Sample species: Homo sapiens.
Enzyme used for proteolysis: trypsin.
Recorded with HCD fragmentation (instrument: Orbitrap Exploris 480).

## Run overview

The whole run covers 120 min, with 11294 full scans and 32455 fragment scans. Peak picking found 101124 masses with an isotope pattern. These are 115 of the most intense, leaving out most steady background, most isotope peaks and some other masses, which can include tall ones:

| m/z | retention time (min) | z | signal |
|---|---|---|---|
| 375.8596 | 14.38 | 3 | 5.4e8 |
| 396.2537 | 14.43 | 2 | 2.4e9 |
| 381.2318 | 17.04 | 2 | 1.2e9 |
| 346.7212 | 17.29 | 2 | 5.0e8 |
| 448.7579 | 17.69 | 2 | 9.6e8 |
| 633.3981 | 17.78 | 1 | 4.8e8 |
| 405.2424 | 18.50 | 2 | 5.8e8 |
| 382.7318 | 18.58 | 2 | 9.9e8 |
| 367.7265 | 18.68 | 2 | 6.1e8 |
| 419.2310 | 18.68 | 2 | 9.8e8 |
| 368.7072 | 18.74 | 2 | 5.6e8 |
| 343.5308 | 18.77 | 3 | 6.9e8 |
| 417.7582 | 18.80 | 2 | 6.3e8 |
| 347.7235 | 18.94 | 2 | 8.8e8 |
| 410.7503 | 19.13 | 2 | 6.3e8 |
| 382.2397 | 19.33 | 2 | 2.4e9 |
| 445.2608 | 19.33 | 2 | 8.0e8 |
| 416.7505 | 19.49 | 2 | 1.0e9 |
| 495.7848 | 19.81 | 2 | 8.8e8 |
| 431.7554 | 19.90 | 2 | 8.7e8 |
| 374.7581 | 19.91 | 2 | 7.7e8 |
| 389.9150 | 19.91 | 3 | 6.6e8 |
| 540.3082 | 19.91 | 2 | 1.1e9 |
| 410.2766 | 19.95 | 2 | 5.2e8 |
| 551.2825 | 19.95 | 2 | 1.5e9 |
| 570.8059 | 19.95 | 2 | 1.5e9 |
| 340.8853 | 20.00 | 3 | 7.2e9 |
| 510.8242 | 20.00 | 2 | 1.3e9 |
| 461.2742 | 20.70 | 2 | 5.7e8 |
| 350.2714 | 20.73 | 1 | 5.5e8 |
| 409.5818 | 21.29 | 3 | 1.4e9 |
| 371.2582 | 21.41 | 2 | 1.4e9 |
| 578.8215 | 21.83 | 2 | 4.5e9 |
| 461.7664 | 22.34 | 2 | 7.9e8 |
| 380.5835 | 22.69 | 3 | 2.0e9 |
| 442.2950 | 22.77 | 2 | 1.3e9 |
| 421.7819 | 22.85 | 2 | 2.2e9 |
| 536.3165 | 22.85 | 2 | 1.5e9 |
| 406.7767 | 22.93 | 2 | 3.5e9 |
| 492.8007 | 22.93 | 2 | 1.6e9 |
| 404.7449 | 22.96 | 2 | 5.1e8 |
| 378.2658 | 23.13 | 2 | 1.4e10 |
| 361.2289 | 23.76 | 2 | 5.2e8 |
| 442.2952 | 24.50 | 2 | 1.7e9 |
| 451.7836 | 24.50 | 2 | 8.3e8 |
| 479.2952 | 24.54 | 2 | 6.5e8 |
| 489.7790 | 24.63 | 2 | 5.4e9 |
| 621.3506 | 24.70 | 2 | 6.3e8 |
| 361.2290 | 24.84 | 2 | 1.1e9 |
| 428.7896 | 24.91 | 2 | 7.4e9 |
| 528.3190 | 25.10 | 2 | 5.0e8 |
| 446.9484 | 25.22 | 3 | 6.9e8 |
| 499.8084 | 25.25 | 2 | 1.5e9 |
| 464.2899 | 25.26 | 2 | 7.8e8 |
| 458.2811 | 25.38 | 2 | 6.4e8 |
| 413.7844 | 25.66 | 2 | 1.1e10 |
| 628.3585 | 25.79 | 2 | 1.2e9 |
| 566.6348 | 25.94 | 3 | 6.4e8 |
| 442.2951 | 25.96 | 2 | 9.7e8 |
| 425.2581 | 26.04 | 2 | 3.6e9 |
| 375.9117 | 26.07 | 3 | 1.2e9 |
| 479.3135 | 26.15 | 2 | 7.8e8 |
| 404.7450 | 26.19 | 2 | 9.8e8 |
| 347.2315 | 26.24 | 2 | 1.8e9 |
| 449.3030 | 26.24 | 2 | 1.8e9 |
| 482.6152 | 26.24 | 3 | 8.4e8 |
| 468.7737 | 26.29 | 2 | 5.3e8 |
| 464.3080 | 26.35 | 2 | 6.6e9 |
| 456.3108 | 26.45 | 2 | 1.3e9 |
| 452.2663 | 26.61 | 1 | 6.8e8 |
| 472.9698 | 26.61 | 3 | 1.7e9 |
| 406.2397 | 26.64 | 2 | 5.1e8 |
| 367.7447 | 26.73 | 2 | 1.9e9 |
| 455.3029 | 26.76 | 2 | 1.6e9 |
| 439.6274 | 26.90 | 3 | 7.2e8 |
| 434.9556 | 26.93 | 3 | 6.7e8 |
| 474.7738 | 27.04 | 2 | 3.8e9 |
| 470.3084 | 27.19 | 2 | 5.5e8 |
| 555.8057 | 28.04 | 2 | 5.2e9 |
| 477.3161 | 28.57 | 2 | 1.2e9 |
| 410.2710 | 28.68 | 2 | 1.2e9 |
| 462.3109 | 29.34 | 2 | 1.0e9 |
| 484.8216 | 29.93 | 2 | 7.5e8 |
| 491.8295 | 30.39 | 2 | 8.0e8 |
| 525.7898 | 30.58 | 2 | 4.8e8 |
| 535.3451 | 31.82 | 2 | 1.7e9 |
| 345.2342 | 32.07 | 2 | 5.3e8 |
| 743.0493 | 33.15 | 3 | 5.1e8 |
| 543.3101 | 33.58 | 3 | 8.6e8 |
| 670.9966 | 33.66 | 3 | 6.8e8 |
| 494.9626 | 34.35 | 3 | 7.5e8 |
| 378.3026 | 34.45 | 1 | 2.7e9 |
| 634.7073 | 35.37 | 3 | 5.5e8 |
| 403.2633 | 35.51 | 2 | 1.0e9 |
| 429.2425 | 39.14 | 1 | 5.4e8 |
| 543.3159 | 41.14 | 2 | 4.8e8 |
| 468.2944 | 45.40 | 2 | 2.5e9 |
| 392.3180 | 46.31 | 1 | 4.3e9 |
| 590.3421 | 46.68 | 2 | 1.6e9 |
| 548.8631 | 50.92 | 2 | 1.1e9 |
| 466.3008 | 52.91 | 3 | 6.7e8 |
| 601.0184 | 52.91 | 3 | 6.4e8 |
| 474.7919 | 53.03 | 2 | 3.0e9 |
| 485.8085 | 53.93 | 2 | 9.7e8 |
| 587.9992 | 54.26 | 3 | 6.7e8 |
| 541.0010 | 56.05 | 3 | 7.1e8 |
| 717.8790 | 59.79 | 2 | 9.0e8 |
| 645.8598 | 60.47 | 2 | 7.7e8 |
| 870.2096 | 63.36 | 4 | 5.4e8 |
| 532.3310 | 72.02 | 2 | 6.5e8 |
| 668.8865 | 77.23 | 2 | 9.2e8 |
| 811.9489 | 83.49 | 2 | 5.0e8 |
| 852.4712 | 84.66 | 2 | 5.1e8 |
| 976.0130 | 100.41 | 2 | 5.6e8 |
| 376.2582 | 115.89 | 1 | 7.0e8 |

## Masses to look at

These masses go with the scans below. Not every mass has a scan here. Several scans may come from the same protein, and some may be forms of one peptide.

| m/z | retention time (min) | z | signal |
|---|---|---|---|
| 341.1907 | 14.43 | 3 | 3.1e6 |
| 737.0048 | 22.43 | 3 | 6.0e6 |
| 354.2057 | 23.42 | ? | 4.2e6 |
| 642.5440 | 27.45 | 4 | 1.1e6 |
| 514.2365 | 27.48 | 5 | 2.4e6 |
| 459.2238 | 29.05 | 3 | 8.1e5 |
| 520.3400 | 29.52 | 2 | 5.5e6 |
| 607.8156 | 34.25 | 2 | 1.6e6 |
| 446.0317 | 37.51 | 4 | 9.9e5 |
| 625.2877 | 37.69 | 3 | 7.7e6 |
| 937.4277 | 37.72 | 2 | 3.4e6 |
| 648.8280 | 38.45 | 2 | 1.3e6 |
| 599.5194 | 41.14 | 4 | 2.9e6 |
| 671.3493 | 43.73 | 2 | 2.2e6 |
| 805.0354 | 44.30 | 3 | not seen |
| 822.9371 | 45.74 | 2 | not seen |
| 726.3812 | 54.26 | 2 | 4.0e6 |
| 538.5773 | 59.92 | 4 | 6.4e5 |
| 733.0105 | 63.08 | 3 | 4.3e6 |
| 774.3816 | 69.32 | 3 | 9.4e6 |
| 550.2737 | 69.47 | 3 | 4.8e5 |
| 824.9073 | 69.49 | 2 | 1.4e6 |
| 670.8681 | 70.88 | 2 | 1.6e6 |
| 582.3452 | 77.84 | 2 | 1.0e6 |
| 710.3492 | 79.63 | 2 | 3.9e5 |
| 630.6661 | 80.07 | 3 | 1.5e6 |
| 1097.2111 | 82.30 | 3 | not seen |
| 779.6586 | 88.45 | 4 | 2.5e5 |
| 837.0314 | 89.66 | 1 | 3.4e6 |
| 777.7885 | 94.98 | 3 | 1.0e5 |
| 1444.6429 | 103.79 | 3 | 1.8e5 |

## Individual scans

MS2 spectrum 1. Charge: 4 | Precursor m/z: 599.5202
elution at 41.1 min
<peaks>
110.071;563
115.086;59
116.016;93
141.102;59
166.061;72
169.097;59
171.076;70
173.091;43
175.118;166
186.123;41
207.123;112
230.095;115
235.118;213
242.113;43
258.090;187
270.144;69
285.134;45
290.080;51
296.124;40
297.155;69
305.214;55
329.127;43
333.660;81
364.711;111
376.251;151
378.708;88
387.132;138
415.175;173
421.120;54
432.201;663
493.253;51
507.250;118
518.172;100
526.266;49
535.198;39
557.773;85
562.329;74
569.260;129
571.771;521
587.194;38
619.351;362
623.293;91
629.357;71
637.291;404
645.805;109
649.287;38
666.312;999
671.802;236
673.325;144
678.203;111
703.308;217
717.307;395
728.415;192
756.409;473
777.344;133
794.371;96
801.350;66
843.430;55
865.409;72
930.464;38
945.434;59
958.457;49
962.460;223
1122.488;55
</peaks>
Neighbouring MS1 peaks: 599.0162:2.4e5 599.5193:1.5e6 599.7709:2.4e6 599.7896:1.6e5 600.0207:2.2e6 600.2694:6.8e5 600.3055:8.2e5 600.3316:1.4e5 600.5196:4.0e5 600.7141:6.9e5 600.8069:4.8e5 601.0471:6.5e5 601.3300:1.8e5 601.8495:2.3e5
Peak annotations:
mz,ion
175.118,y1
432.201,y3
569.260,y4
285.134,y4^2+
666.312,y5
333.660,y5^2+
794.371,y6
865.409,y7
962.460,y8
1122.488,y9
376.251,b1
562.329,b2
619.351,b3
756.409,b4
378.708,b4^2+
507.250,b6^2+
571.771,b7^2+
637.291,b8^2+
717.307,b9^2+
801.350,b11^2+
415.175,y3-17
649.287,y5-17
777.344,y6-17
945.434,y8-17
728.415,a4
141.102,internal-PA-28
169.097,internal-PA
207.123,internal-HP-28
230.095,internal-PC[Carbamidomethyl]-28
235.118,internal-HP
258.090,internal-PC[Carbamidomethyl]
290.080,internal-C[Carbamidomethyl]E
297.155,internal-PAQ
329.127,internal-C[Carbamidomethyl]PA
387.132,internal-PC[Carbamidomethyl]E
421.120,internal-C[Carbamidomethyl]EM
518.172,internal-PC[Carbamidomethyl]EM
678.203,internal-PC[Carbamidomethyl]EMC[Carbamidomethyl]
110.071,immonium H
305.214,whole tag
Match: [TMTpro]-AWGHPC[Carbamidomethyl]EMC[Carbamidomethyl]PAQPHPC[Carbamidomethyl]R
Confidence: 99%
Protein: Fibrillin-1 (FBN1, P35555)

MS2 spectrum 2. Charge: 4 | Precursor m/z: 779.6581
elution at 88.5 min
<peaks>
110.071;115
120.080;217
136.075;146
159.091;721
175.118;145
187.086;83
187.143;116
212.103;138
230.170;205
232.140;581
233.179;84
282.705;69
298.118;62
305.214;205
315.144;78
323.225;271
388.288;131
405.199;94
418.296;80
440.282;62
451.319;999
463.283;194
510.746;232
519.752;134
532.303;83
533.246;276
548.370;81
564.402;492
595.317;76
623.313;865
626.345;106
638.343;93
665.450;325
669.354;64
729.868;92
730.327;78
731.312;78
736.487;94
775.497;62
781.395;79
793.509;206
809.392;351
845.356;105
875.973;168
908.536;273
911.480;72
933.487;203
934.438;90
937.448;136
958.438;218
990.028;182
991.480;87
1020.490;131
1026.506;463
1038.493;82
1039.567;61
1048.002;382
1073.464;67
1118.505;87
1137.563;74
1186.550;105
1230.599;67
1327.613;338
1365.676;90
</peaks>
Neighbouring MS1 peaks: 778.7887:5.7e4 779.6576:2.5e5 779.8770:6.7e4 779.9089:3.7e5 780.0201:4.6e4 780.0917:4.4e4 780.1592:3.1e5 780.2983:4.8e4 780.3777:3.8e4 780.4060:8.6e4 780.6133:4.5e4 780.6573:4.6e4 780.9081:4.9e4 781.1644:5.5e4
Peak annotations:
mz,ion
451.319,y1
564.402,y2
282.705,y2^2+
665.450,y3
736.487,y4
793.509,y5
908.536,y6
875.973,y13^2+
933.487,y14^2+
990.028,y15^2+
1039.567,y16^2+
463.283,b2
623.313,b3
809.392,b4
937.448,b5
1038.493,b6
1137.563,b7
1365.676,b9
934.438,b13^2+
1048.002,b15^2+
775.497,y5-18
1020.490,b6-18
781.395,b11-17^2+
595.317,a3
315.144,internal-WQ
159.091,immonium W
305.214,whole tag
Match: [TMTpro]-GTC[Carbamidomethyl]WQTVIDGRC[Carbamidomethyl]EININ[Deamidated]GATLK[TMTpro]
Confidence: 99%
Protein: Fibrillin-1 (FBN1, P35555)

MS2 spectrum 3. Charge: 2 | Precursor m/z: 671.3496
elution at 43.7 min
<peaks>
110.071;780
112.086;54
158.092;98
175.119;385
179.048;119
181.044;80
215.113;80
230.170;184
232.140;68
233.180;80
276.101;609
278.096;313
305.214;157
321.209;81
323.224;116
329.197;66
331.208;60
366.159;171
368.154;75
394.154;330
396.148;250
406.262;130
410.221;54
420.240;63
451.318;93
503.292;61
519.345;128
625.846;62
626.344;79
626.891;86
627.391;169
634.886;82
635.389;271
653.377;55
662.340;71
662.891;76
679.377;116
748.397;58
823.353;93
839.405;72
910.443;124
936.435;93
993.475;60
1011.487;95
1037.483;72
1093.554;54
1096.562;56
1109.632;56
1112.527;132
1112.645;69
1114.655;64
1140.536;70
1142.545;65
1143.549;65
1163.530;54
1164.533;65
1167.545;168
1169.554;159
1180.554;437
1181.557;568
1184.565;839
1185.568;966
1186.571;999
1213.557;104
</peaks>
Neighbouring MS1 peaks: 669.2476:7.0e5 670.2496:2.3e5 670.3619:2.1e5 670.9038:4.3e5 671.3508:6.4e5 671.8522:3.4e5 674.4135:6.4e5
Peak annotations:
mz,ion
175.119,y1
232.140,y2
331.208,y3
503.292,y5
823.353,y7
936.435,y8
406.262,b1
519.345,b2
679.377,b3
839.405,b4
910.443,b5
1011.487,b6
158.092,y1-17
215.113,y2-17
993.475,b6-18
662.340,precursor-18^2+
112.086,immonium R-17
305.214,whole tag
Match: [TMTpro]-TLC[Carbamidomethyl]C[Carbamidomethyl]ATVGR
Confidence: 99%
Protein: Fibrillin-1 (FBN1, P35555)

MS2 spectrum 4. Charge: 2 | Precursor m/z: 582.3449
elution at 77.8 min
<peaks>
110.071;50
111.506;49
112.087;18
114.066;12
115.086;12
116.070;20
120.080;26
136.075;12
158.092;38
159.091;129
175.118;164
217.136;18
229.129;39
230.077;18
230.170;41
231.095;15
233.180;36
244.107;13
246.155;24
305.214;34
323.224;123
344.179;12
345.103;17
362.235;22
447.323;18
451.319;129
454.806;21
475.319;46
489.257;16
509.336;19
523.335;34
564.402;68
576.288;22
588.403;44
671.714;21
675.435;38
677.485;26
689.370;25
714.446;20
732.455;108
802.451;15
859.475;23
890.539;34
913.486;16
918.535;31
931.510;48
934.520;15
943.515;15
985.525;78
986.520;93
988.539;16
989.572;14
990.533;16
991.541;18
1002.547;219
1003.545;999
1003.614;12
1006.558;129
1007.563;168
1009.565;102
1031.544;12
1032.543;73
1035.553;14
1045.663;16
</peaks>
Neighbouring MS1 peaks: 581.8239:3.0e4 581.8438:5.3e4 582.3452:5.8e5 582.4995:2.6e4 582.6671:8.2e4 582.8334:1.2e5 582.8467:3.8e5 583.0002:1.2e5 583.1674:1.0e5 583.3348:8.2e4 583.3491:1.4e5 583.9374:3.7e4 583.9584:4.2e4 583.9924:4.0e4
Peak annotations:
mz,ion
175.118,y1
246.155,y2
489.257,y4
576.288,y5
689.370,y6
802.451,y7
362.235,b1
475.319,b2
588.403,b3
675.435,b4
732.455,b5
918.535,b6
989.572,b7
158.092,y1-17
229.129,y2-17
714.446,b5-18
447.323,a2
890.539,a6
112.087,immonium R-17
159.091,immonium W
305.214,whole tag
Match: [TMTpro]-GLLSGWAR
Confidence: 99%
Protein: Vitamin K-dependent protein Z (PROZ, P22891)

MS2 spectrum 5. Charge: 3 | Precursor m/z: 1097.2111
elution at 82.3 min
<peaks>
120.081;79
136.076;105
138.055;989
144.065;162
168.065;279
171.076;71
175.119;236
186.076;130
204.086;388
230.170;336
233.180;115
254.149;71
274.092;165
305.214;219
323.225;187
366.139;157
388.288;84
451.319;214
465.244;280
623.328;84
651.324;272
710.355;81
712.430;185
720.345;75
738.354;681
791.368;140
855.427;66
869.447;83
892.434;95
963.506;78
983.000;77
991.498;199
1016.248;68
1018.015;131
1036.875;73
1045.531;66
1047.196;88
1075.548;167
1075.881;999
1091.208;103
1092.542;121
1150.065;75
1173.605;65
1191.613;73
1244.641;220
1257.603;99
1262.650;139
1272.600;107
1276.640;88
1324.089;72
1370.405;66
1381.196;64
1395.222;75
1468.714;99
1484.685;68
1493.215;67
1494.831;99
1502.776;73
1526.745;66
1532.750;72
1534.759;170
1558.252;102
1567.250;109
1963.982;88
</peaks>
Peak annotations:
mz,ion
451.319,y1
712.430,y3
1494.831,y10
1150.065,y17^2+
1276.640,y20^2+
465.244,b1
651.324,b2
738.354,b3
892.434,b5
991.498,b6
1092.542,b7
1191.613,b8
1262.650,b9
1963.982,y14-64
720.345,b3-18
1173.605,b8-18
1244.641,b9-18
623.328,a2
710.355,a3
963.506,a6
1075.881,precursor-64^3+
1091.208,precursor-18^3+
254.149,internal-PGV
120.081,immonium F
305.214,whole tag
Match: [TMTpro]-C[Carbamidomethyl]WSPGVTVAPEM[Oxidation]C[Carbamidomethyl]PIRATEDFNK[TMTpro]
Confidence: 99%
Protein: Fibrillin-1 (FBN1, P35555)

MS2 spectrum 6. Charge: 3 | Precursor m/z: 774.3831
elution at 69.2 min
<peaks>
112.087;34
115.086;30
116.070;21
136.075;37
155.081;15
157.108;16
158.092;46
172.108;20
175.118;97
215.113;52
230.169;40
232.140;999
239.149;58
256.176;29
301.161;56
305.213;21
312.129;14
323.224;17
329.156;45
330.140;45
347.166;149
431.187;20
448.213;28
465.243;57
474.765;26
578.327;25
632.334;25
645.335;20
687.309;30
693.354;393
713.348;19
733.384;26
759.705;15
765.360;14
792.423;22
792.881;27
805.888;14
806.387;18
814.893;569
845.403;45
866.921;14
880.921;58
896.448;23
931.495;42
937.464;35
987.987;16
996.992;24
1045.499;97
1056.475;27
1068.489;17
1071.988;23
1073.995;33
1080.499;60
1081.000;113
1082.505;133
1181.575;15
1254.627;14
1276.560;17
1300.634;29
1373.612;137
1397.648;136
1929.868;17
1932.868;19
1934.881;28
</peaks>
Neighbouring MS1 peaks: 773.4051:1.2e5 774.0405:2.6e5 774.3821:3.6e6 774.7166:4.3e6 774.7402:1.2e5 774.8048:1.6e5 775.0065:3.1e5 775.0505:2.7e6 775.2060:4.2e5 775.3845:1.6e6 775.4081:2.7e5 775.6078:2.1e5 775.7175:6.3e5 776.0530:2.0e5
Peak annotations:
mz,ion
175.118,y1
232.140,y2
347.166,y3
448.213,y4
632.334,y6
733.384,y7
896.448,y8
1056.475,y9
1276.560,y11
1373.612,y12
687.309,y12^2+
765.360,y13^2+
814.893,y14^2+
465.243,b1
578.327,b2
693.354,b3
792.423,b4
474.765,b5^2+
713.348,b9^2+
845.403,b11^2+
880.921,b12^2+
937.464,b13^2+
987.987,b14^2+
1045.499,b15^2+
157.108,y1-18
158.092,y1-17
215.113,y2-17
329.156,y3-18
330.140,y3-17
431.187,y4-17
805.888,y14-18^2+
806.387,y14-17^2+
931.495,b5-17
155.081,internal-PG
256.176,internal-VR
112.087,immonium R-17
136.075,immonium Y
305.213,whole tag
Match: [TMTpro]-C[Carbamidomethyl]IDVRPGYC[Carbamidomethyl]YTALTN[Deamidated]GR
Confidence: 99%
Protein: Fibrillin-1 (FBN1, P35555)

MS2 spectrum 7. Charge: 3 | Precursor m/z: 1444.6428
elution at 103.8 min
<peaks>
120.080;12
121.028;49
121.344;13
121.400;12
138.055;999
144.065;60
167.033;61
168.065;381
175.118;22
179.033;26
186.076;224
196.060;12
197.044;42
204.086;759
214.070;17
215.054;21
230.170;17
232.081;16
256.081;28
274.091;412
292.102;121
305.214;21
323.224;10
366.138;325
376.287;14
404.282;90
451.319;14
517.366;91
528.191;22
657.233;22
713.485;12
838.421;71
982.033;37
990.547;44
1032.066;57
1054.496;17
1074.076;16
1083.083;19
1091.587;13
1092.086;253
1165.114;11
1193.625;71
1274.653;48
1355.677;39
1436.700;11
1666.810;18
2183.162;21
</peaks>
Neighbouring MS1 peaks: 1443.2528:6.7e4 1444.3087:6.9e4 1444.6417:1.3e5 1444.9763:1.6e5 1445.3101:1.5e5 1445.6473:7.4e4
Peak annotations:
mz,ion
175.118,y1
838.421,y6
1054.496,y8
404.282,b1
517.366,b2
713.485,b4
376.287,a1
138.055,oxonium HexNAc fragment
144.065,oxonium HexNAc fragment
168.065,oxonium HexNAc-2H2O
186.076,oxonium HexNAc-H2O
204.086,oxonium HexNAc
274.091,oxonium NeuAc-H2O
292.102,oxonium NeuAc
366.138,oxonium HexHexNAc
528.191,oxonium Hex2HexNAc
657.233,oxonium HexHexNAcNeuAc
990.547,Y0^2+
1092.086,Y1^2+
1165.114,Y1+Fuc^2+
1193.625,Y2^2+
1274.653,Y3^2+
1355.677,Y4^2+
1436.700,Y5^2+
2183.162,Y1
305.214,whole tag
Match: [TMTpro]-VLPVN[Glycan:HexNAc4Hex5Fuc1NeuAc2]VTDYC[Carbamidomethyl]QLVR with an M+1 precursor
Confidence: 90%
Protein: Fibrillin-1 (FBN1, P35555)

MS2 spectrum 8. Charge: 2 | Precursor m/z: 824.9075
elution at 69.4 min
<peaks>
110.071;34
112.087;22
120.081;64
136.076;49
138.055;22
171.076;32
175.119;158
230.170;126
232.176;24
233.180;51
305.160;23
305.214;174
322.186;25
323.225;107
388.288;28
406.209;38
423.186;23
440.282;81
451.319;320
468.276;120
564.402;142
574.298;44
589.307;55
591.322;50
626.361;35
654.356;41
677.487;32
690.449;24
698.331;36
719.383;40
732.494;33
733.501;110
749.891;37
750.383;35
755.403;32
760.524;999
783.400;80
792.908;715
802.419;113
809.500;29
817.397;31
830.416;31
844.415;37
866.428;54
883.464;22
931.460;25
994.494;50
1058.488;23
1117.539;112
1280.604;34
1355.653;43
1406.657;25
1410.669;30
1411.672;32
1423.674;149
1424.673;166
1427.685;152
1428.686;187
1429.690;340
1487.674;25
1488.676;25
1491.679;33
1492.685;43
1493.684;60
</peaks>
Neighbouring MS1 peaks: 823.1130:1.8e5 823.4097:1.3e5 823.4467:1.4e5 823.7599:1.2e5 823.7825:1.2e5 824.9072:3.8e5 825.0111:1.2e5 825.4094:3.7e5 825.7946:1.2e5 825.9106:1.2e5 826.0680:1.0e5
Peak annotations:
mz,ion
175.119,y1
322.186,y2
591.322,y5
719.383,y6
468.276,b1
654.356,b2
783.400,b3
1058.488,b5
305.160,y2-17
406.209,y3-17
574.298,y5-17
802.419,y7-64
931.460,y8-64
1117.539,y9-64
994.494,b5-64
440.282,a1
626.361,a2
755.403,a3
792.908,precursor-64^2+
112.087,immonium R-17
120.081,immonium F
136.076,immonium Y
305.214,whole tag
Match: [TMTpro]-YWEM[Oxidation]QPATFR
Confidence: 99%
Protein: Asporin (ASPN, Q9BXN1)

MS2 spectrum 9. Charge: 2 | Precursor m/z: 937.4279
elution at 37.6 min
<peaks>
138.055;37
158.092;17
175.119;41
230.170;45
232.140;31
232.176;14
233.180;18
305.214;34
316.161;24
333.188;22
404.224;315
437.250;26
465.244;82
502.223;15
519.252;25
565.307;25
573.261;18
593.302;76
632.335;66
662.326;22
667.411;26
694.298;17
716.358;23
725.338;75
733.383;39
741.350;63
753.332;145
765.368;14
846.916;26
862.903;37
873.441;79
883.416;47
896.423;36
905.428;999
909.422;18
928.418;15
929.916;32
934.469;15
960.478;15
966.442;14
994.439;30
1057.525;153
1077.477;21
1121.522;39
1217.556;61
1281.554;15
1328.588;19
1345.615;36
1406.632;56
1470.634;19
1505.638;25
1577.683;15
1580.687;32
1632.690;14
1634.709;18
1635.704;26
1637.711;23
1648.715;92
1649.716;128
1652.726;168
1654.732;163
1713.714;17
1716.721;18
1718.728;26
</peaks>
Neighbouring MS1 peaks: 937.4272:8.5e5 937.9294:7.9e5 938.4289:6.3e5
Peak annotations:
mz,ion
175.119,y1
232.140,y2
333.188,y3
404.224,y4
519.252,y5
632.335,y6
733.383,y7
1121.522,y11
1281.554,y12
465.244,b1
593.302,b2
753.332,b3
994.439,b6
1470.634,b10
158.092,y1-17
316.161,y3-17
502.223,y5-17
716.358,y7-17
873.441,y9-64
960.478,y10-64
1057.525,y11-64
1217.556,y12-64
1345.615,y13-64
1077.477,b7-64
1406.632,b10-64
437.250,a1
565.307,a2
725.338,a3
966.442,a6
905.428,precursor-64^2+
928.418,precursor-18^2+
305.214,whole tag
Match: [TMTpro]-C[Carbamidomethyl]QC[Carbamidomethyl]PSGM[Oxidation]TLDATGR
Confidence: 99%
Protein: Fibrillin-1 (FBN1, P35555)

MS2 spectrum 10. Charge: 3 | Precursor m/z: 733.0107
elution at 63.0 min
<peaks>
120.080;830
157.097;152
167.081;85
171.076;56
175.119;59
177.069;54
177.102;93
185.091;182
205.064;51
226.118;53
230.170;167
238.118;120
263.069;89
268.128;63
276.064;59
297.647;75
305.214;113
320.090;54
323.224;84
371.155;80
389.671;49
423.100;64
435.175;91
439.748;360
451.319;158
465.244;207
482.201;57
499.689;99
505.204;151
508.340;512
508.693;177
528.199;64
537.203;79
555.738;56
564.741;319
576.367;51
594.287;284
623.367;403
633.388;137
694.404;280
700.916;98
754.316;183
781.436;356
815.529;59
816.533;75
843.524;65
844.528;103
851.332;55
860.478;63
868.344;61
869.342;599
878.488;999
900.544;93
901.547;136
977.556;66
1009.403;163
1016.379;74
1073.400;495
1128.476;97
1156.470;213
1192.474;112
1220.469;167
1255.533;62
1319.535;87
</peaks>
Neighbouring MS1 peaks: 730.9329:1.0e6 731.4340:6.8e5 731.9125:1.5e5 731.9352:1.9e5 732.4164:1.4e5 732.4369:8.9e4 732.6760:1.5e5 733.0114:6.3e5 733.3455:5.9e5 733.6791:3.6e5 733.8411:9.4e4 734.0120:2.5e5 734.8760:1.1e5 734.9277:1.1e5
Peak annotations:
mz,ion
451.319,y1
508.340,y2
623.367,y3
694.404,y4
781.436,y5
878.488,y6
439.748,y6^2+
977.556,y7
465.244,b1
594.287,b2
754.316,b3
869.342,b4
1016.379,b5
1073.400,b6
1220.469,b7
1319.535,b8
860.478,y6-18
851.332,b4-18
1009.403,b6-64
1156.470,b7-64
1255.533,b8-64
1192.474,a7
157.097,internal-PS-28
167.081,internal-PS-18
177.069,internal-M[Oxidation]G-28
185.091,internal-PS
205.064,internal-M[Oxidation]G
263.069,internal-DM[Oxidation]
276.064,internal-C[Carbamidomethyl]D
320.090,internal-DM[Oxidation]G
371.155,internal-PSAD
423.100,internal-C[Carbamidomethyl]DM[Oxidation]
120.080,immonium F
305.214,whole tag
Match: [TMTpro]-C[Carbamidomethyl]EC[Carbamidomethyl]DM[Oxidation]GFVPSADGK[TMTpro]
Confidence: 99%
Protein: Fibrillin-1 (FBN1, P35555)

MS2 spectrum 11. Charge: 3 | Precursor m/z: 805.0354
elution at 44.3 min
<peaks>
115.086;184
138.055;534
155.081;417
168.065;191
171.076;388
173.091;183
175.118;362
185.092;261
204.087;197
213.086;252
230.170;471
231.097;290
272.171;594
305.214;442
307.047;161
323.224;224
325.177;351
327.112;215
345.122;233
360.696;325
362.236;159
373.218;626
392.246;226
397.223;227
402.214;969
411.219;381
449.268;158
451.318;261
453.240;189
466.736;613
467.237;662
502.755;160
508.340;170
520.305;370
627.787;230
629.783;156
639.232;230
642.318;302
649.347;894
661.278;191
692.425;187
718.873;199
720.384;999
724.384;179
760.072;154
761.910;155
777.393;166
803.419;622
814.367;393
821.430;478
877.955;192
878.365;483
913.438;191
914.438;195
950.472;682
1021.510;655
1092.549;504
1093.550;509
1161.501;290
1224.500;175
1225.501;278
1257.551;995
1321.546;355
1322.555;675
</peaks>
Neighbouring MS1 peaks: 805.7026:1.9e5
Peak annotations:
mz,ion
175.118,y1
272.171,y2
373.218,y3
878.365,y8
1224.500,y11
1321.546,y12
661.278,y12^2+
392.246,b1
520.305,b2
649.347,b3
720.384,b4
821.430,b5
950.472,b6
1021.510,b7
1092.549,b8
642.318,y6-64
814.367,y8-64
913.438,y9-64
1257.551,y12-64
803.419,b5-18
327.112,internal-PSC[Carbamidomethyl]-18
345.122,internal-PSC[Carbamidomethyl]
305.214,whole tag
914.438,y9-64 isotope
1093.550,b8 isotope
Match: [TMTpro]-SQEATEAAPSC[Carbamidomethyl]VGDM[Oxidation]ADTPR
Confidence: 99%
Protein: Septin-9 (SEPTIN9, Q9UHD8)

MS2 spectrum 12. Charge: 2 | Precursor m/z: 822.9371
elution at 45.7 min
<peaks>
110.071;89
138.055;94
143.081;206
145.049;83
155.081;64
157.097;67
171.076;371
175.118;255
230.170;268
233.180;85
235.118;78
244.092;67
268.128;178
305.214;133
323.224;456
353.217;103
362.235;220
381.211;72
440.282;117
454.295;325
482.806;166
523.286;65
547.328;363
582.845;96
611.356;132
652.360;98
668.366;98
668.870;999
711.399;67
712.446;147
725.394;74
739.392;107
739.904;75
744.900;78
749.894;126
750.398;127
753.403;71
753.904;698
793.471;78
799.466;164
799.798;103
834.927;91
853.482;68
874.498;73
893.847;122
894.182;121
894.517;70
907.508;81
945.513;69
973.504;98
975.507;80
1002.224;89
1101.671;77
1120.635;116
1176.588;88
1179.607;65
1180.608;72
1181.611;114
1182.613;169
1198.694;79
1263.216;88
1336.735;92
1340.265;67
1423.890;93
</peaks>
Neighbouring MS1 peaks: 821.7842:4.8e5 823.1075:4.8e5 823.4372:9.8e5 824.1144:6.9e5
Peak annotations: nothing assigned
Match: no reliable match

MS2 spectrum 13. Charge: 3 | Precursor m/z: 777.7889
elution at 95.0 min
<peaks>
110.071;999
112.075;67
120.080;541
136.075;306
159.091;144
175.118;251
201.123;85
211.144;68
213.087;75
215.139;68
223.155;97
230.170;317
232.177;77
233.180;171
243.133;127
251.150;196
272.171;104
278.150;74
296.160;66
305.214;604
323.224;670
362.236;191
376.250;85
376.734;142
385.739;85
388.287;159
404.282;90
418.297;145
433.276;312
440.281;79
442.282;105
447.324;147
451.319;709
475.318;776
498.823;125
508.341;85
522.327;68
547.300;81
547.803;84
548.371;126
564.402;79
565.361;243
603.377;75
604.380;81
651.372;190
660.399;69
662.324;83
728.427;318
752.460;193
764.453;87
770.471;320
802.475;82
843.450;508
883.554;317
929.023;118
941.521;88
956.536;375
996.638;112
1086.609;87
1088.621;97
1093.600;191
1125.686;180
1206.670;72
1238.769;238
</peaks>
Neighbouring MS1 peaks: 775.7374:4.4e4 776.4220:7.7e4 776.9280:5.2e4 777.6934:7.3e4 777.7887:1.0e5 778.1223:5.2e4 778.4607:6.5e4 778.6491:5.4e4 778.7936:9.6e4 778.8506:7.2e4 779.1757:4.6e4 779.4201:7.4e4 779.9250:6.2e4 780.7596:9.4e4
Peak annotations:
mz,ion
451.319,y1
565.361,y2
728.427,y3
843.450,y4
956.536,y5
1093.600,y6
547.300,y6^2+
1206.670,y7
929.023,y13^2+
362.236,b1
475.318,b2
770.471,b5
883.554,b6
996.638,b7
1125.686,b8
1238.769,b9
802.475,b12^2+
752.460,b5-18
447.324,a2
211.144,internal-LP
215.139,internal-TL
223.155,internal-LH-28
243.133,internal-LE
251.150,internal-LH
278.150,internal-PPT-18
296.160,internal-PPT
522.327,internal-PPTLL
651.372,internal-PPTLLE
110.071,immonium H
136.075,immonium Y
305.214,whole tag
547.803,y6^2+ isotope
Match: [TMTpro]-GLPPTLLELHLDYNK[TMTpro]
Confidence: 99%
Protein: Asporin (ASPN, Q9BXN1)

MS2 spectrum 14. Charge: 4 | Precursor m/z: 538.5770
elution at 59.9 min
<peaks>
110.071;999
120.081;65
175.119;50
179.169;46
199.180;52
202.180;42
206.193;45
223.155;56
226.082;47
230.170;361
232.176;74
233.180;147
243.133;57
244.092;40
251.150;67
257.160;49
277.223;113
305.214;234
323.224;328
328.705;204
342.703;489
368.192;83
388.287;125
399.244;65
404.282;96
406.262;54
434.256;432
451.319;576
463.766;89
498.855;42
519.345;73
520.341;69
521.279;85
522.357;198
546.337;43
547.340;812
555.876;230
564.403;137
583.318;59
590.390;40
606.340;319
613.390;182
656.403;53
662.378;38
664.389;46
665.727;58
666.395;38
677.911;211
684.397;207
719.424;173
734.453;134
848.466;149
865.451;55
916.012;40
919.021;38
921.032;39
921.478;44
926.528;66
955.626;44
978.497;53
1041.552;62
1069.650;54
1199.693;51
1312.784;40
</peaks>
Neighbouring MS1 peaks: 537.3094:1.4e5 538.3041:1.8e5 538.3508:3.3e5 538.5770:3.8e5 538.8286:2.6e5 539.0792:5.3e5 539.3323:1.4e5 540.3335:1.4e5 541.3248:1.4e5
Peak annotations:
mz,ion
451.319,y1
564.403,y2
498.855,y3^2+
555.876,y4^2+
613.390,y5^2+
677.911,y6^2+
734.453,y7^2+
434.256,b1
547.340,b2
684.397,b3
342.703,b3^2+
399.244,b4^2+
926.528,b5
463.766,b5^2+
1041.552,b6
521.279,b6^2+
406.262,a1
519.345,a2
656.403,a3
223.155,internal-IH-28
243.133,internal-LE
251.150,internal-IH
662.378,internal-N[Deamidated]NK[TMTpro]
110.071,immonium H
305.214,whole tag
Match: [TMTpro]-EIHLEN[Deamidated]NK[TMTpro]LK[TMTpro]
Confidence: 99%
Protein: Asporin (ASPN, Q9BXN1)

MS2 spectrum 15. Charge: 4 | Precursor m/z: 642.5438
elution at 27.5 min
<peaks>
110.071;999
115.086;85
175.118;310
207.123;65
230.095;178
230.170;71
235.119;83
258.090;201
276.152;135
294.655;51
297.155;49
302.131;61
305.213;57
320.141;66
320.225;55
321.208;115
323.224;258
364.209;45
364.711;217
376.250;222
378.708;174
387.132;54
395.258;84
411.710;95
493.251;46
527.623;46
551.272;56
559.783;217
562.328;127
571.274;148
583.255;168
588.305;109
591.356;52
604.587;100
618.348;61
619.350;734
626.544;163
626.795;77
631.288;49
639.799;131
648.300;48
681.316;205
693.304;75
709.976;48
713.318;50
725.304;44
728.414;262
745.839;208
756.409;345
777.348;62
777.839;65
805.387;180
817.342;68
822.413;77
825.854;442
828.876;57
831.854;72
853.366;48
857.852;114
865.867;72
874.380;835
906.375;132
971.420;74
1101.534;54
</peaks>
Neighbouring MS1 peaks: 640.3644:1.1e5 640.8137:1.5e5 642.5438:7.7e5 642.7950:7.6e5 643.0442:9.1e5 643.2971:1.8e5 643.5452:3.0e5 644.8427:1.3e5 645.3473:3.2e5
Relative to scan 1, the neutral mass is about 172.09 Da heavier. Recurring here: that scan's b1, b2, b3, b4, b4^2+ and y1.
Peak annotations:
mz,ion
175.118,y1
588.305,y4
294.655,y4^2+
822.413,y6
411.710,y6^2+
559.783,y9^2+
639.799,y10^2+
713.318,y11^2+
777.839,y12^2+
857.852,y13^2+
906.375,y14^2+
604.587,y14^3+
376.250,b1
562.328,b2
619.350,b3
756.409,b4
378.708,b4^2+
725.304,b9^2+
571.274,y4-17
805.387,y6-17
1101.534,y9-17
551.272,y9-17^2+
631.288,y10-17^2+
681.316,y11-64^2+
745.839,y12-64^2+
825.854,y13-64^2+
874.380,y14-64^2+
591.356,a3
728.414,a4
626.544,precursor-64^4+
207.123,internal-HP-28
230.095,internal-PC[Carbamidomethyl]-28
235.119,internal-HP
258.090,internal-PC[Carbamidomethyl]
297.155,internal-PAQ
387.132,internal-PC[Carbamidomethyl]E
648.300,internal-PHPC[Carbamidomethyl]R
110.071,immonium H
305.213,whole tag
626.795,precursor-64^4+ isotope
Match: [TMTpro]-AWGHPC[Carbamidomethyl]EM[Oxidation]C[Carbamidomethyl]PAQPHPC[Carbamidomethyl]RR
Confidence: 99%
Protein: Fibrillin-1 (FBN1, P35555)

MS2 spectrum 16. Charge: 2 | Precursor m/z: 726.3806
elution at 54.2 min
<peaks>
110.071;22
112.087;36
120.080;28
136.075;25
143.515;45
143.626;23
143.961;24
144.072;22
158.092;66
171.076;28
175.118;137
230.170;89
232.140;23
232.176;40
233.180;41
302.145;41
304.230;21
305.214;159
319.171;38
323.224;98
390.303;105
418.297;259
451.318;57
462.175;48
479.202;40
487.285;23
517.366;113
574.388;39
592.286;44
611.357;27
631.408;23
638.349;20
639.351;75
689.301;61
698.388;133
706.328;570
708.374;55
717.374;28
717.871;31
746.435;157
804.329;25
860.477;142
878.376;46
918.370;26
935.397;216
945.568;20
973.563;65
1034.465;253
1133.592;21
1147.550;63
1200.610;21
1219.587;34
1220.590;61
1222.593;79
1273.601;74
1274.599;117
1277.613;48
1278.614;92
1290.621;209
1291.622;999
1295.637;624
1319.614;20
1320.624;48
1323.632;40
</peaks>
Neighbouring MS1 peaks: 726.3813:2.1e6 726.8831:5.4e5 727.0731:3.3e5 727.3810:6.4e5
Peak annotations:
mz,ion
175.118,y1
232.140,y2
319.171,y3
479.202,y4
592.286,y5
706.328,y6
878.376,y8
935.397,y9
1034.465,y10
418.297,b1
517.366,b2
574.388,b3
631.408,b4
746.435,b5
860.477,b6
973.563,b7
1133.592,b8
158.092,y1-17
302.145,y3-17
462.175,y4-17
689.301,y6-17
804.329,y7-17
918.370,y9-17
390.303,a1
945.568,a7
717.374,precursor-18^2+
717.871,precursor-17^2+
112.087,immonium R-17
305.214,whole tag
Match: [TMTpro]-LVGGDNLC[Carbamidomethyl]SGR
Confidence: 99%
Protein: CD5 antigen-like (CD5L, O43866)

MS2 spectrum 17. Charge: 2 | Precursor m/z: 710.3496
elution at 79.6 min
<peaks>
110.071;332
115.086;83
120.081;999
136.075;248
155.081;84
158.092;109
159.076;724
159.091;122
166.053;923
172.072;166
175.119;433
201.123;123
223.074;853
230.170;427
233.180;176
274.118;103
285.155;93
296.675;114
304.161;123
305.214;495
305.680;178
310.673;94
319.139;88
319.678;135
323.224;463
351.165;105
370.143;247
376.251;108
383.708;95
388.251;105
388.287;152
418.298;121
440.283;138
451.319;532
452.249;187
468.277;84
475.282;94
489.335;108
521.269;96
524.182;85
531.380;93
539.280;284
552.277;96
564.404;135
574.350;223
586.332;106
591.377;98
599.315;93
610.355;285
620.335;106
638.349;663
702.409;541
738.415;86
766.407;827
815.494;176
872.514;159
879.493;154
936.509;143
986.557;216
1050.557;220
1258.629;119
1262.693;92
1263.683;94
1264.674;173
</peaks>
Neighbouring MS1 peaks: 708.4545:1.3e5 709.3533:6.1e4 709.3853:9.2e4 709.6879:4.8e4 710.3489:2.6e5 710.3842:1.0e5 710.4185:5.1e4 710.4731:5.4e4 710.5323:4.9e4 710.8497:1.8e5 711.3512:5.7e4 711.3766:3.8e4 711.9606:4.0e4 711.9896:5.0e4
Peak annotations:
mz,ion
166.053,y1
223.074,y2
370.143,y3
452.249,b1
539.280,b2
638.349,b3
766.407,b4
879.493,b5
936.509,b6
1050.557,b7
159.076,y2-64
524.182,y5-17
475.282,b2-64
521.269,b2-18
574.350,b3-64
620.335,b3-18
702.409,b4-64
815.494,b5-64
872.514,b6-64
986.557,b7-64
610.355,a3
738.415,a4
172.072,internal-GN
285.155,internal-LGN
319.139,internal-GNF
120.081,immonium F
305.214,whole tag
Match: [TMTpro]-M[Oxidation]SVQLGNFGM[Oxidation]
Confidence: 99%
Protein: Asporin (ASPN, Q9BXN1)

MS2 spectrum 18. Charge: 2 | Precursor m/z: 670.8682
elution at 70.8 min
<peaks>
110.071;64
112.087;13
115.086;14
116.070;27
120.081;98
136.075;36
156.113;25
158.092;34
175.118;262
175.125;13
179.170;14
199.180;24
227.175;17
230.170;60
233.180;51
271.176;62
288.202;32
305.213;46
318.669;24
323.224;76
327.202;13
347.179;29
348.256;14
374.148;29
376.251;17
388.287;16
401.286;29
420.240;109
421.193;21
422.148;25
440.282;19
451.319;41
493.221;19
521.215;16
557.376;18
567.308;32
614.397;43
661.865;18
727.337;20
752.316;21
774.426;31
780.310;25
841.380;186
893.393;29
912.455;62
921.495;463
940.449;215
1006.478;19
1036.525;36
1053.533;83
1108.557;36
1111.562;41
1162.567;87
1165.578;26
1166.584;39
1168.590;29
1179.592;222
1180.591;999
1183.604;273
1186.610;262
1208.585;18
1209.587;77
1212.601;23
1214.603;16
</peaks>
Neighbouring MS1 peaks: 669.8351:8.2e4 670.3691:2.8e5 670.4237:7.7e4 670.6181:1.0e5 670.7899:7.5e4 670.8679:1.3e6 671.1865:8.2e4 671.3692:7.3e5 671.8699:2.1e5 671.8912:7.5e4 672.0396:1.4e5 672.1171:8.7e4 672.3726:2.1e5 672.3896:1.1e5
Peak annotations:
mz,ion
175.118,y1
288.202,y2
401.286,y3
557.376,y5
614.397,y6
774.426,y7
921.495,y8
420.240,b1
567.308,b2
727.337,b3
841.380,b5
940.449,b6
1053.533,b7
158.092,y1-17
271.176,y2-17
912.455,a6
661.865,precursor-18^2+
327.202,internal-GGVI
374.148,internal-C[Carbamidomethyl]GGV
422.148,internal-FC[Carbamidomethyl]GG
112.087,immonium R-17
120.081,immonium F
305.213,whole tag
Match: [TMTpro]-DFC[Carbamidomethyl]GGVIIR
Confidence: 99%
Protein: Vitamin K-dependent protein Z (PROZ, P22891)

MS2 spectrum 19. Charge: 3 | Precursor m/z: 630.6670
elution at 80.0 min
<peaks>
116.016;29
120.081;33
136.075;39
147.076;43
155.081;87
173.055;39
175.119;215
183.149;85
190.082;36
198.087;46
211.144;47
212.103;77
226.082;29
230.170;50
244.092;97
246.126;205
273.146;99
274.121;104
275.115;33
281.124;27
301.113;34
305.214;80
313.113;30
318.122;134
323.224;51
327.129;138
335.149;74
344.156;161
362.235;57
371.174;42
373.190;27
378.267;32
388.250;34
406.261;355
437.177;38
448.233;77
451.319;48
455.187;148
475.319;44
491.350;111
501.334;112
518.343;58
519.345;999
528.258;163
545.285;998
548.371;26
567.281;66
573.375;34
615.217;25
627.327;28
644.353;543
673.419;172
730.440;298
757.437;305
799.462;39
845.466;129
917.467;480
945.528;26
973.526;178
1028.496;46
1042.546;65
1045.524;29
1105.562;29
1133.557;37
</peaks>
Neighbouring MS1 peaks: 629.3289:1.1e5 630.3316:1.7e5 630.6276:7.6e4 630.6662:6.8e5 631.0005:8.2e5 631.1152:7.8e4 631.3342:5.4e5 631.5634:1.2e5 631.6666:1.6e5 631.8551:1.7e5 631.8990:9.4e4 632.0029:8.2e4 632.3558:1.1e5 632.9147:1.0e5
Peak annotations:
mz,ion
175.119,y1
335.149,y2
448.233,y3
545.285,y4
273.146,y4^2+
644.353,y5
757.437,y6
917.467,y7
1045.524,y8
406.261,b1
519.345,b2
673.419,b4
730.440,b5
845.466,b6
973.526,b7
1133.557,b8
318.122,y2-17
528.258,y4-17
627.327,y5-17
1028.496,y8-17
501.334,b2-18
378.267,a1
491.350,a2
945.528,a7
1105.562,a8
155.081,internal-PG
173.055,internal-GN[Deamidated]
183.149,internal-LP-28
211.144,internal-LP
212.103,internal-PGG
244.092,internal-N[Deamidated]Q
246.126,internal-C[Carbamidomethyl]I-28
274.121,internal-C[Carbamidomethyl]I
301.113,internal-GN[Deamidated]Q
327.129,internal-PGGN[Deamidated]
371.174,internal-PIC[Carbamidomethyl]
373.190,internal-C[Carbamidomethyl]IV
455.187,internal-PGGN[Deamidated]Q
615.217,internal-PGGN[Deamidated]QC[Carbamidomethyl]
305.214,whole tag
Match: [TMTpro]-TLPGGN[Deamidated]QC[Carbamidomethyl]IVPIC[Carbamidomethyl]R
Confidence: 99%
Protein: Fibrillin-1 (FBN1, P35555) (or a close relative)

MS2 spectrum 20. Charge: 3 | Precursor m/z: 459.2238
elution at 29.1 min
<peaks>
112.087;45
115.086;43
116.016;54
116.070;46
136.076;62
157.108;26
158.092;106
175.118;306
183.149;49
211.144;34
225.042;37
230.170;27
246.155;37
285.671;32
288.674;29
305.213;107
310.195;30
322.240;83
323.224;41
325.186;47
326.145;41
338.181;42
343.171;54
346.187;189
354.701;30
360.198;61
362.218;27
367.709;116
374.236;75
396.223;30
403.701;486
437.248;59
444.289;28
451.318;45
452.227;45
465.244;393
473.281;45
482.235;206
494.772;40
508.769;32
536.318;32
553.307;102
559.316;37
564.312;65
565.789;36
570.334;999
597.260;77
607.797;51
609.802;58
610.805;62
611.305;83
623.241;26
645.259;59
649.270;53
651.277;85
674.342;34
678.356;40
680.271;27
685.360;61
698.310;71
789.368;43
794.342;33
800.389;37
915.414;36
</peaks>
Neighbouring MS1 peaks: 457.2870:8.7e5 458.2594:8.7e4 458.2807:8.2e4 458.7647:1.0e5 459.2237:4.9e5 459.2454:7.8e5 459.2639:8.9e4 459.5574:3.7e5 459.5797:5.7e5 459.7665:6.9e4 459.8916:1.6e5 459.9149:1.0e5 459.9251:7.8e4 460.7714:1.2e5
Peak annotations:
mz,ion
175.118,y1
338.181,y2
482.235,y4
597.260,y5
698.310,y6
465.244,b1
564.312,b2
678.356,b3
157.108,y1-18
158.092,y1-17
794.342,y7-18
437.248,a1
536.318,a2
112.087,immonium R-17
136.076,immonium Y
305.213,whole tag
Match: [TMTpro]-C[Carbamidomethyl]VNTDGSYR
Confidence: 99%
Protein: Fibrillin-1 (FBN1, P35555)

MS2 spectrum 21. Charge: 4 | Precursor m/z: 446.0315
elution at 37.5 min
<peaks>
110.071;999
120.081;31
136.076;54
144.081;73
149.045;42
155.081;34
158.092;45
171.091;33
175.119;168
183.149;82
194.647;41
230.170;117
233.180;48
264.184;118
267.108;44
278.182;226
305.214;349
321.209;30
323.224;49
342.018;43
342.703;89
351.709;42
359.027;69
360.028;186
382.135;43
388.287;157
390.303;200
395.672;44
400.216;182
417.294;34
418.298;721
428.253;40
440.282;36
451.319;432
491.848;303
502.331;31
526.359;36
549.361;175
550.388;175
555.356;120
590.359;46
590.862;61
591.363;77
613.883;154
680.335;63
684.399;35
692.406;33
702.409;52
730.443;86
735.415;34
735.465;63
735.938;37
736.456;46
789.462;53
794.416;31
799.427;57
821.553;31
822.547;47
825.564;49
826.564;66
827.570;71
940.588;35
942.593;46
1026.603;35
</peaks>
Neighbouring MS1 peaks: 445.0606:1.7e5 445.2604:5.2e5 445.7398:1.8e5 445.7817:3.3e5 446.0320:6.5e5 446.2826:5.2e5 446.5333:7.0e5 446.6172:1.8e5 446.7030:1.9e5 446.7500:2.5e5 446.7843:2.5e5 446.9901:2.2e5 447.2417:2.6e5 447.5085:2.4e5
Peak annotations:
mz,ion
451.319,y1
550.388,y2
491.848,y3^2+
549.361,y4^2+
613.883,y5^2+
418.298,b1
555.356,b2
278.182,b2^2+
684.399,b3
342.703,b3^2+
799.427,b4
400.216,b4^2+
390.303,a1
267.108,internal-HE
382.135,internal-HEN[Deamidated]
110.071,immonium H
305.214,whole tag
Match: [TMTpro]-IHEN[Deamidated]K[TMTpro]VK[TMTpro]
Confidence: 99%
Protein: Asporin (ASPN, Q9BXN1)

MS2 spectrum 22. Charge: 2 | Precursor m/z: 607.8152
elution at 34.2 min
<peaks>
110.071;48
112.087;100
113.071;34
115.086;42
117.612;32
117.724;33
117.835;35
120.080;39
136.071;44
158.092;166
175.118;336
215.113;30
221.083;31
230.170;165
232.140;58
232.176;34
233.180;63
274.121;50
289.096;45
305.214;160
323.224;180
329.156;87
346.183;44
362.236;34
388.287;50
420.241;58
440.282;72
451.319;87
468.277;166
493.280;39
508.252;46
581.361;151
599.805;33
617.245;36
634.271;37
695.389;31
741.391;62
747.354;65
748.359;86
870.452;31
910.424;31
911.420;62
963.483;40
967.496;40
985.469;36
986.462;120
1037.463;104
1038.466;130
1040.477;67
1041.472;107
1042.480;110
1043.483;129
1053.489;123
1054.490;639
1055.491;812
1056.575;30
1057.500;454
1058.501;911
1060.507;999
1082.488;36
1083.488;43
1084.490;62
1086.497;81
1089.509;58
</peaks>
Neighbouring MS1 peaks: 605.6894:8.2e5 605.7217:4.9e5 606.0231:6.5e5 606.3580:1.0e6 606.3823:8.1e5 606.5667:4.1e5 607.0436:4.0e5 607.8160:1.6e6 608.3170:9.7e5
Peak annotations:
mz,ion
175.118,y1
232.140,y2
346.183,y3
634.271,y5
747.354,y6
468.277,b1
581.361,b2
741.391,b3
158.092,y1-17
215.113,y2-17
329.156,y3-17
617.245,y5-17
440.282,a1
112.087,immonium R-17
305.214,whole tag
Match: [TMTpro]-YLC[Carbamidomethyl]QNGR
Confidence: 98%
Protein: Fibrillin-1 (FBN1, P35555)

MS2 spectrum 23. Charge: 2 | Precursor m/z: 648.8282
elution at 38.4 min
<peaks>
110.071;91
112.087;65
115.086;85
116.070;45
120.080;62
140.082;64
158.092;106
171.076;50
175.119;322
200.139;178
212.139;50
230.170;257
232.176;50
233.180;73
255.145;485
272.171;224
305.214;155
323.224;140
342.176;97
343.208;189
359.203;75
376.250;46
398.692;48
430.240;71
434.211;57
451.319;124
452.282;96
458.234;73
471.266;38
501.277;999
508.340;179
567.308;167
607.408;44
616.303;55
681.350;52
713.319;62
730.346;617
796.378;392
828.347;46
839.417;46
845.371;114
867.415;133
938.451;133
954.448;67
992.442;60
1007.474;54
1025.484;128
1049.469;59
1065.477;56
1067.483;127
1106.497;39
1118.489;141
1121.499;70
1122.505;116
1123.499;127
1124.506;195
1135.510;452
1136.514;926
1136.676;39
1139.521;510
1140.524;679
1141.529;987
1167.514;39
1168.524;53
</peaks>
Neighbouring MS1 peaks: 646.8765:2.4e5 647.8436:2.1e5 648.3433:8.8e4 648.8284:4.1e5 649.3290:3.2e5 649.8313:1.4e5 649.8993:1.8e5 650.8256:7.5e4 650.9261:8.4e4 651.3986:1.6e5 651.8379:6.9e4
Peak annotations:
mz,ion
175.119,y1
272.171,y2
359.203,y3
430.240,y4
501.277,y5
616.303,y6
730.346,y7
845.371,y8
452.282,b1
567.308,b2
681.350,b3
796.378,b4
867.415,b5
938.451,b6
1025.484,b7
158.092,y1-17
255.145,y2-17
342.176,y3-17
713.319,y7-17
828.347,y8-17
1007.474,b7-18
839.417,a5
112.087,immonium R-17
120.080,immonium F
305.214,whole tag
Match: [TMTpro]-FDNDAASPR
Confidence: 99%
Protein: HLA class I histocompatibility antigen, alpha chain E (HLA-E, P13747)

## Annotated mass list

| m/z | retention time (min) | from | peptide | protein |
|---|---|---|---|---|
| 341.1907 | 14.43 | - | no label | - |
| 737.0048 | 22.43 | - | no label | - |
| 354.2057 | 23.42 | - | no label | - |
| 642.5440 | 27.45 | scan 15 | [TMTpro]-AWGHPC[Carbamidomethyl]EM[Oxidation]C[Carbamidomethyl]PAQPHPC[Carbamidomethyl]RR | FBN1 |
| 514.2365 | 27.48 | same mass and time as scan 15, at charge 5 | [TMTpro]-AWGHPC[Carbamidomethyl]EM[Oxidation]C[Carbamidomethyl]PAQPHPC[Carbamidomethyl]RR | FBN1 |
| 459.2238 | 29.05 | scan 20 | [TMTpro]-C[Carbamidomethyl]VNTDGSYR | FBN1 |
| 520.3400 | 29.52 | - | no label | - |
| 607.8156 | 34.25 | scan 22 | [TMTpro]-YLC[Carbamidomethyl]QNGR | FBN1 |
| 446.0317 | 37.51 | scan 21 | [TMTpro]-IHEN[Deamidated]K[TMTpro]VK[TMTpro] | ASPN |
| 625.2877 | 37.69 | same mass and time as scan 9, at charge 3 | [TMTpro]-C[Carbamidomethyl]QC[Carbamidomethyl]PSGM[Oxidation]TLDATGR | FBN1 |
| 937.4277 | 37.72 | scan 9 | [TMTpro]-C[Carbamidomethyl]QC[Carbamidomethyl]PSGM[Oxidation]TLDATGR | FBN1 |
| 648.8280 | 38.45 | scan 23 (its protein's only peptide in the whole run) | [TMTpro]-FDNDAASPR | HLA-E (rests on one peptide) |
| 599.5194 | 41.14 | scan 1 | [TMTpro]-AWGHPC[Carbamidomethyl]EMC[Carbamidomethyl]PAQPHPC[Carbamidomethyl]R | FBN1 |
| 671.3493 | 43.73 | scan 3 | [TMTpro]-TLC[Carbamidomethyl]C[Carbamidomethyl]ATVGR | FBN1 |
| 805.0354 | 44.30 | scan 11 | [TMTpro]-SQEATEAAPSC[Carbamidomethyl]VGDM[Oxidation]ADTPR | SEPTIN9 |
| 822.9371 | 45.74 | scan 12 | no label | - |
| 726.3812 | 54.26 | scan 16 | [TMTpro]-LVGGDNLC[Carbamidomethyl]SGR | CD5L |
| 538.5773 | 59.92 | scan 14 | [TMTpro]-EIHLEN[Deamidated]NK[TMTpro]LK[TMTpro] | ASPN |
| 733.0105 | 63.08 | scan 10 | [TMTpro]-C[Carbamidomethyl]EC[Carbamidomethyl]DM[Oxidation]GFVPSADGK[TMTpro] | FBN1 |
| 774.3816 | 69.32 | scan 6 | [TMTpro]-C[Carbamidomethyl]IDVRPGYC[Carbamidomethyl]YTALTN[Deamidated]GR | FBN1 |
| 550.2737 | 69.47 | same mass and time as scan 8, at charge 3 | [TMTpro]-YWEM[Oxidation]QPATFR | ASPN |
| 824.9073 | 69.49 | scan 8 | [TMTpro]-YWEM[Oxidation]QPATFR | ASPN |
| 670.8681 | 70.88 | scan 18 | [TMTpro]-DFC[Carbamidomethyl]GGVIIR | PROZ |
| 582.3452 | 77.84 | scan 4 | [TMTpro]-GLLSGWAR | PROZ |
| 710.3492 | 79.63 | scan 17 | [TMTpro]-M[Oxidation]SVQLGNFGM[Oxidation] | ASPN |
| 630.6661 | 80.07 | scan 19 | [TMTpro]-TLPGGN[Deamidated]QC[Carbamidomethyl]IVPIC[Carbamidomethyl]R | FBN1 (or a close relative) |
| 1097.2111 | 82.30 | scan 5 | [TMTpro]-C[Carbamidomethyl]WSPGVTVAPEM[Oxidation]C[Carbamidomethyl]PIRATEDFNK[TMTpro] | FBN1 |
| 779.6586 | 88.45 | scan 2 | [TMTpro]-GTC[Carbamidomethyl]WQTVIDGRC[Carbamidomethyl]EININ[Deamidated]GATLK[TMTpro] | FBN1 |
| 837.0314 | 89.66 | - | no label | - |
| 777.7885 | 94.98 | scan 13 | [TMTpro]-GLPPTLLELHLDYNK[TMTpro] | ASPN |
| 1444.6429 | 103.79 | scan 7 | [TMTpro]-VLPVN[Glycan:HexNAc4Hex5Fuc1NeuAc2]VTDYC[Carbamidomethyl]QLVR with an M+1 precursor | FBN1 |

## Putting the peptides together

- Scans 1, 2, 3, 5, 6, 7, 9, 10, 15, 19, 20 and 22: 12 peptides of Fibrillin-1 (FBN1, P35555). These scans cover residues 73-86, 207-233, 328-344, 365-387, 444-464, 628-636, 851-872, 935-948 and 1429-1442 of its 2871 residues. 1 of the peptides could also come from a close relative.
- Scans 4 and 18: 2 peptides of Vitamin K-dependent protein Z (PROZ, P22891). These scans cover residues 201-209 and 298-305 of its 400 residues.
- Scans 8, 13, 14, 17 and 21: 5 peptides of Asporin (ASPN, Q9BXN1). These scans cover residues 178-184, 238-252, 293-302, 356-365 and 371-380 of its 380 residues.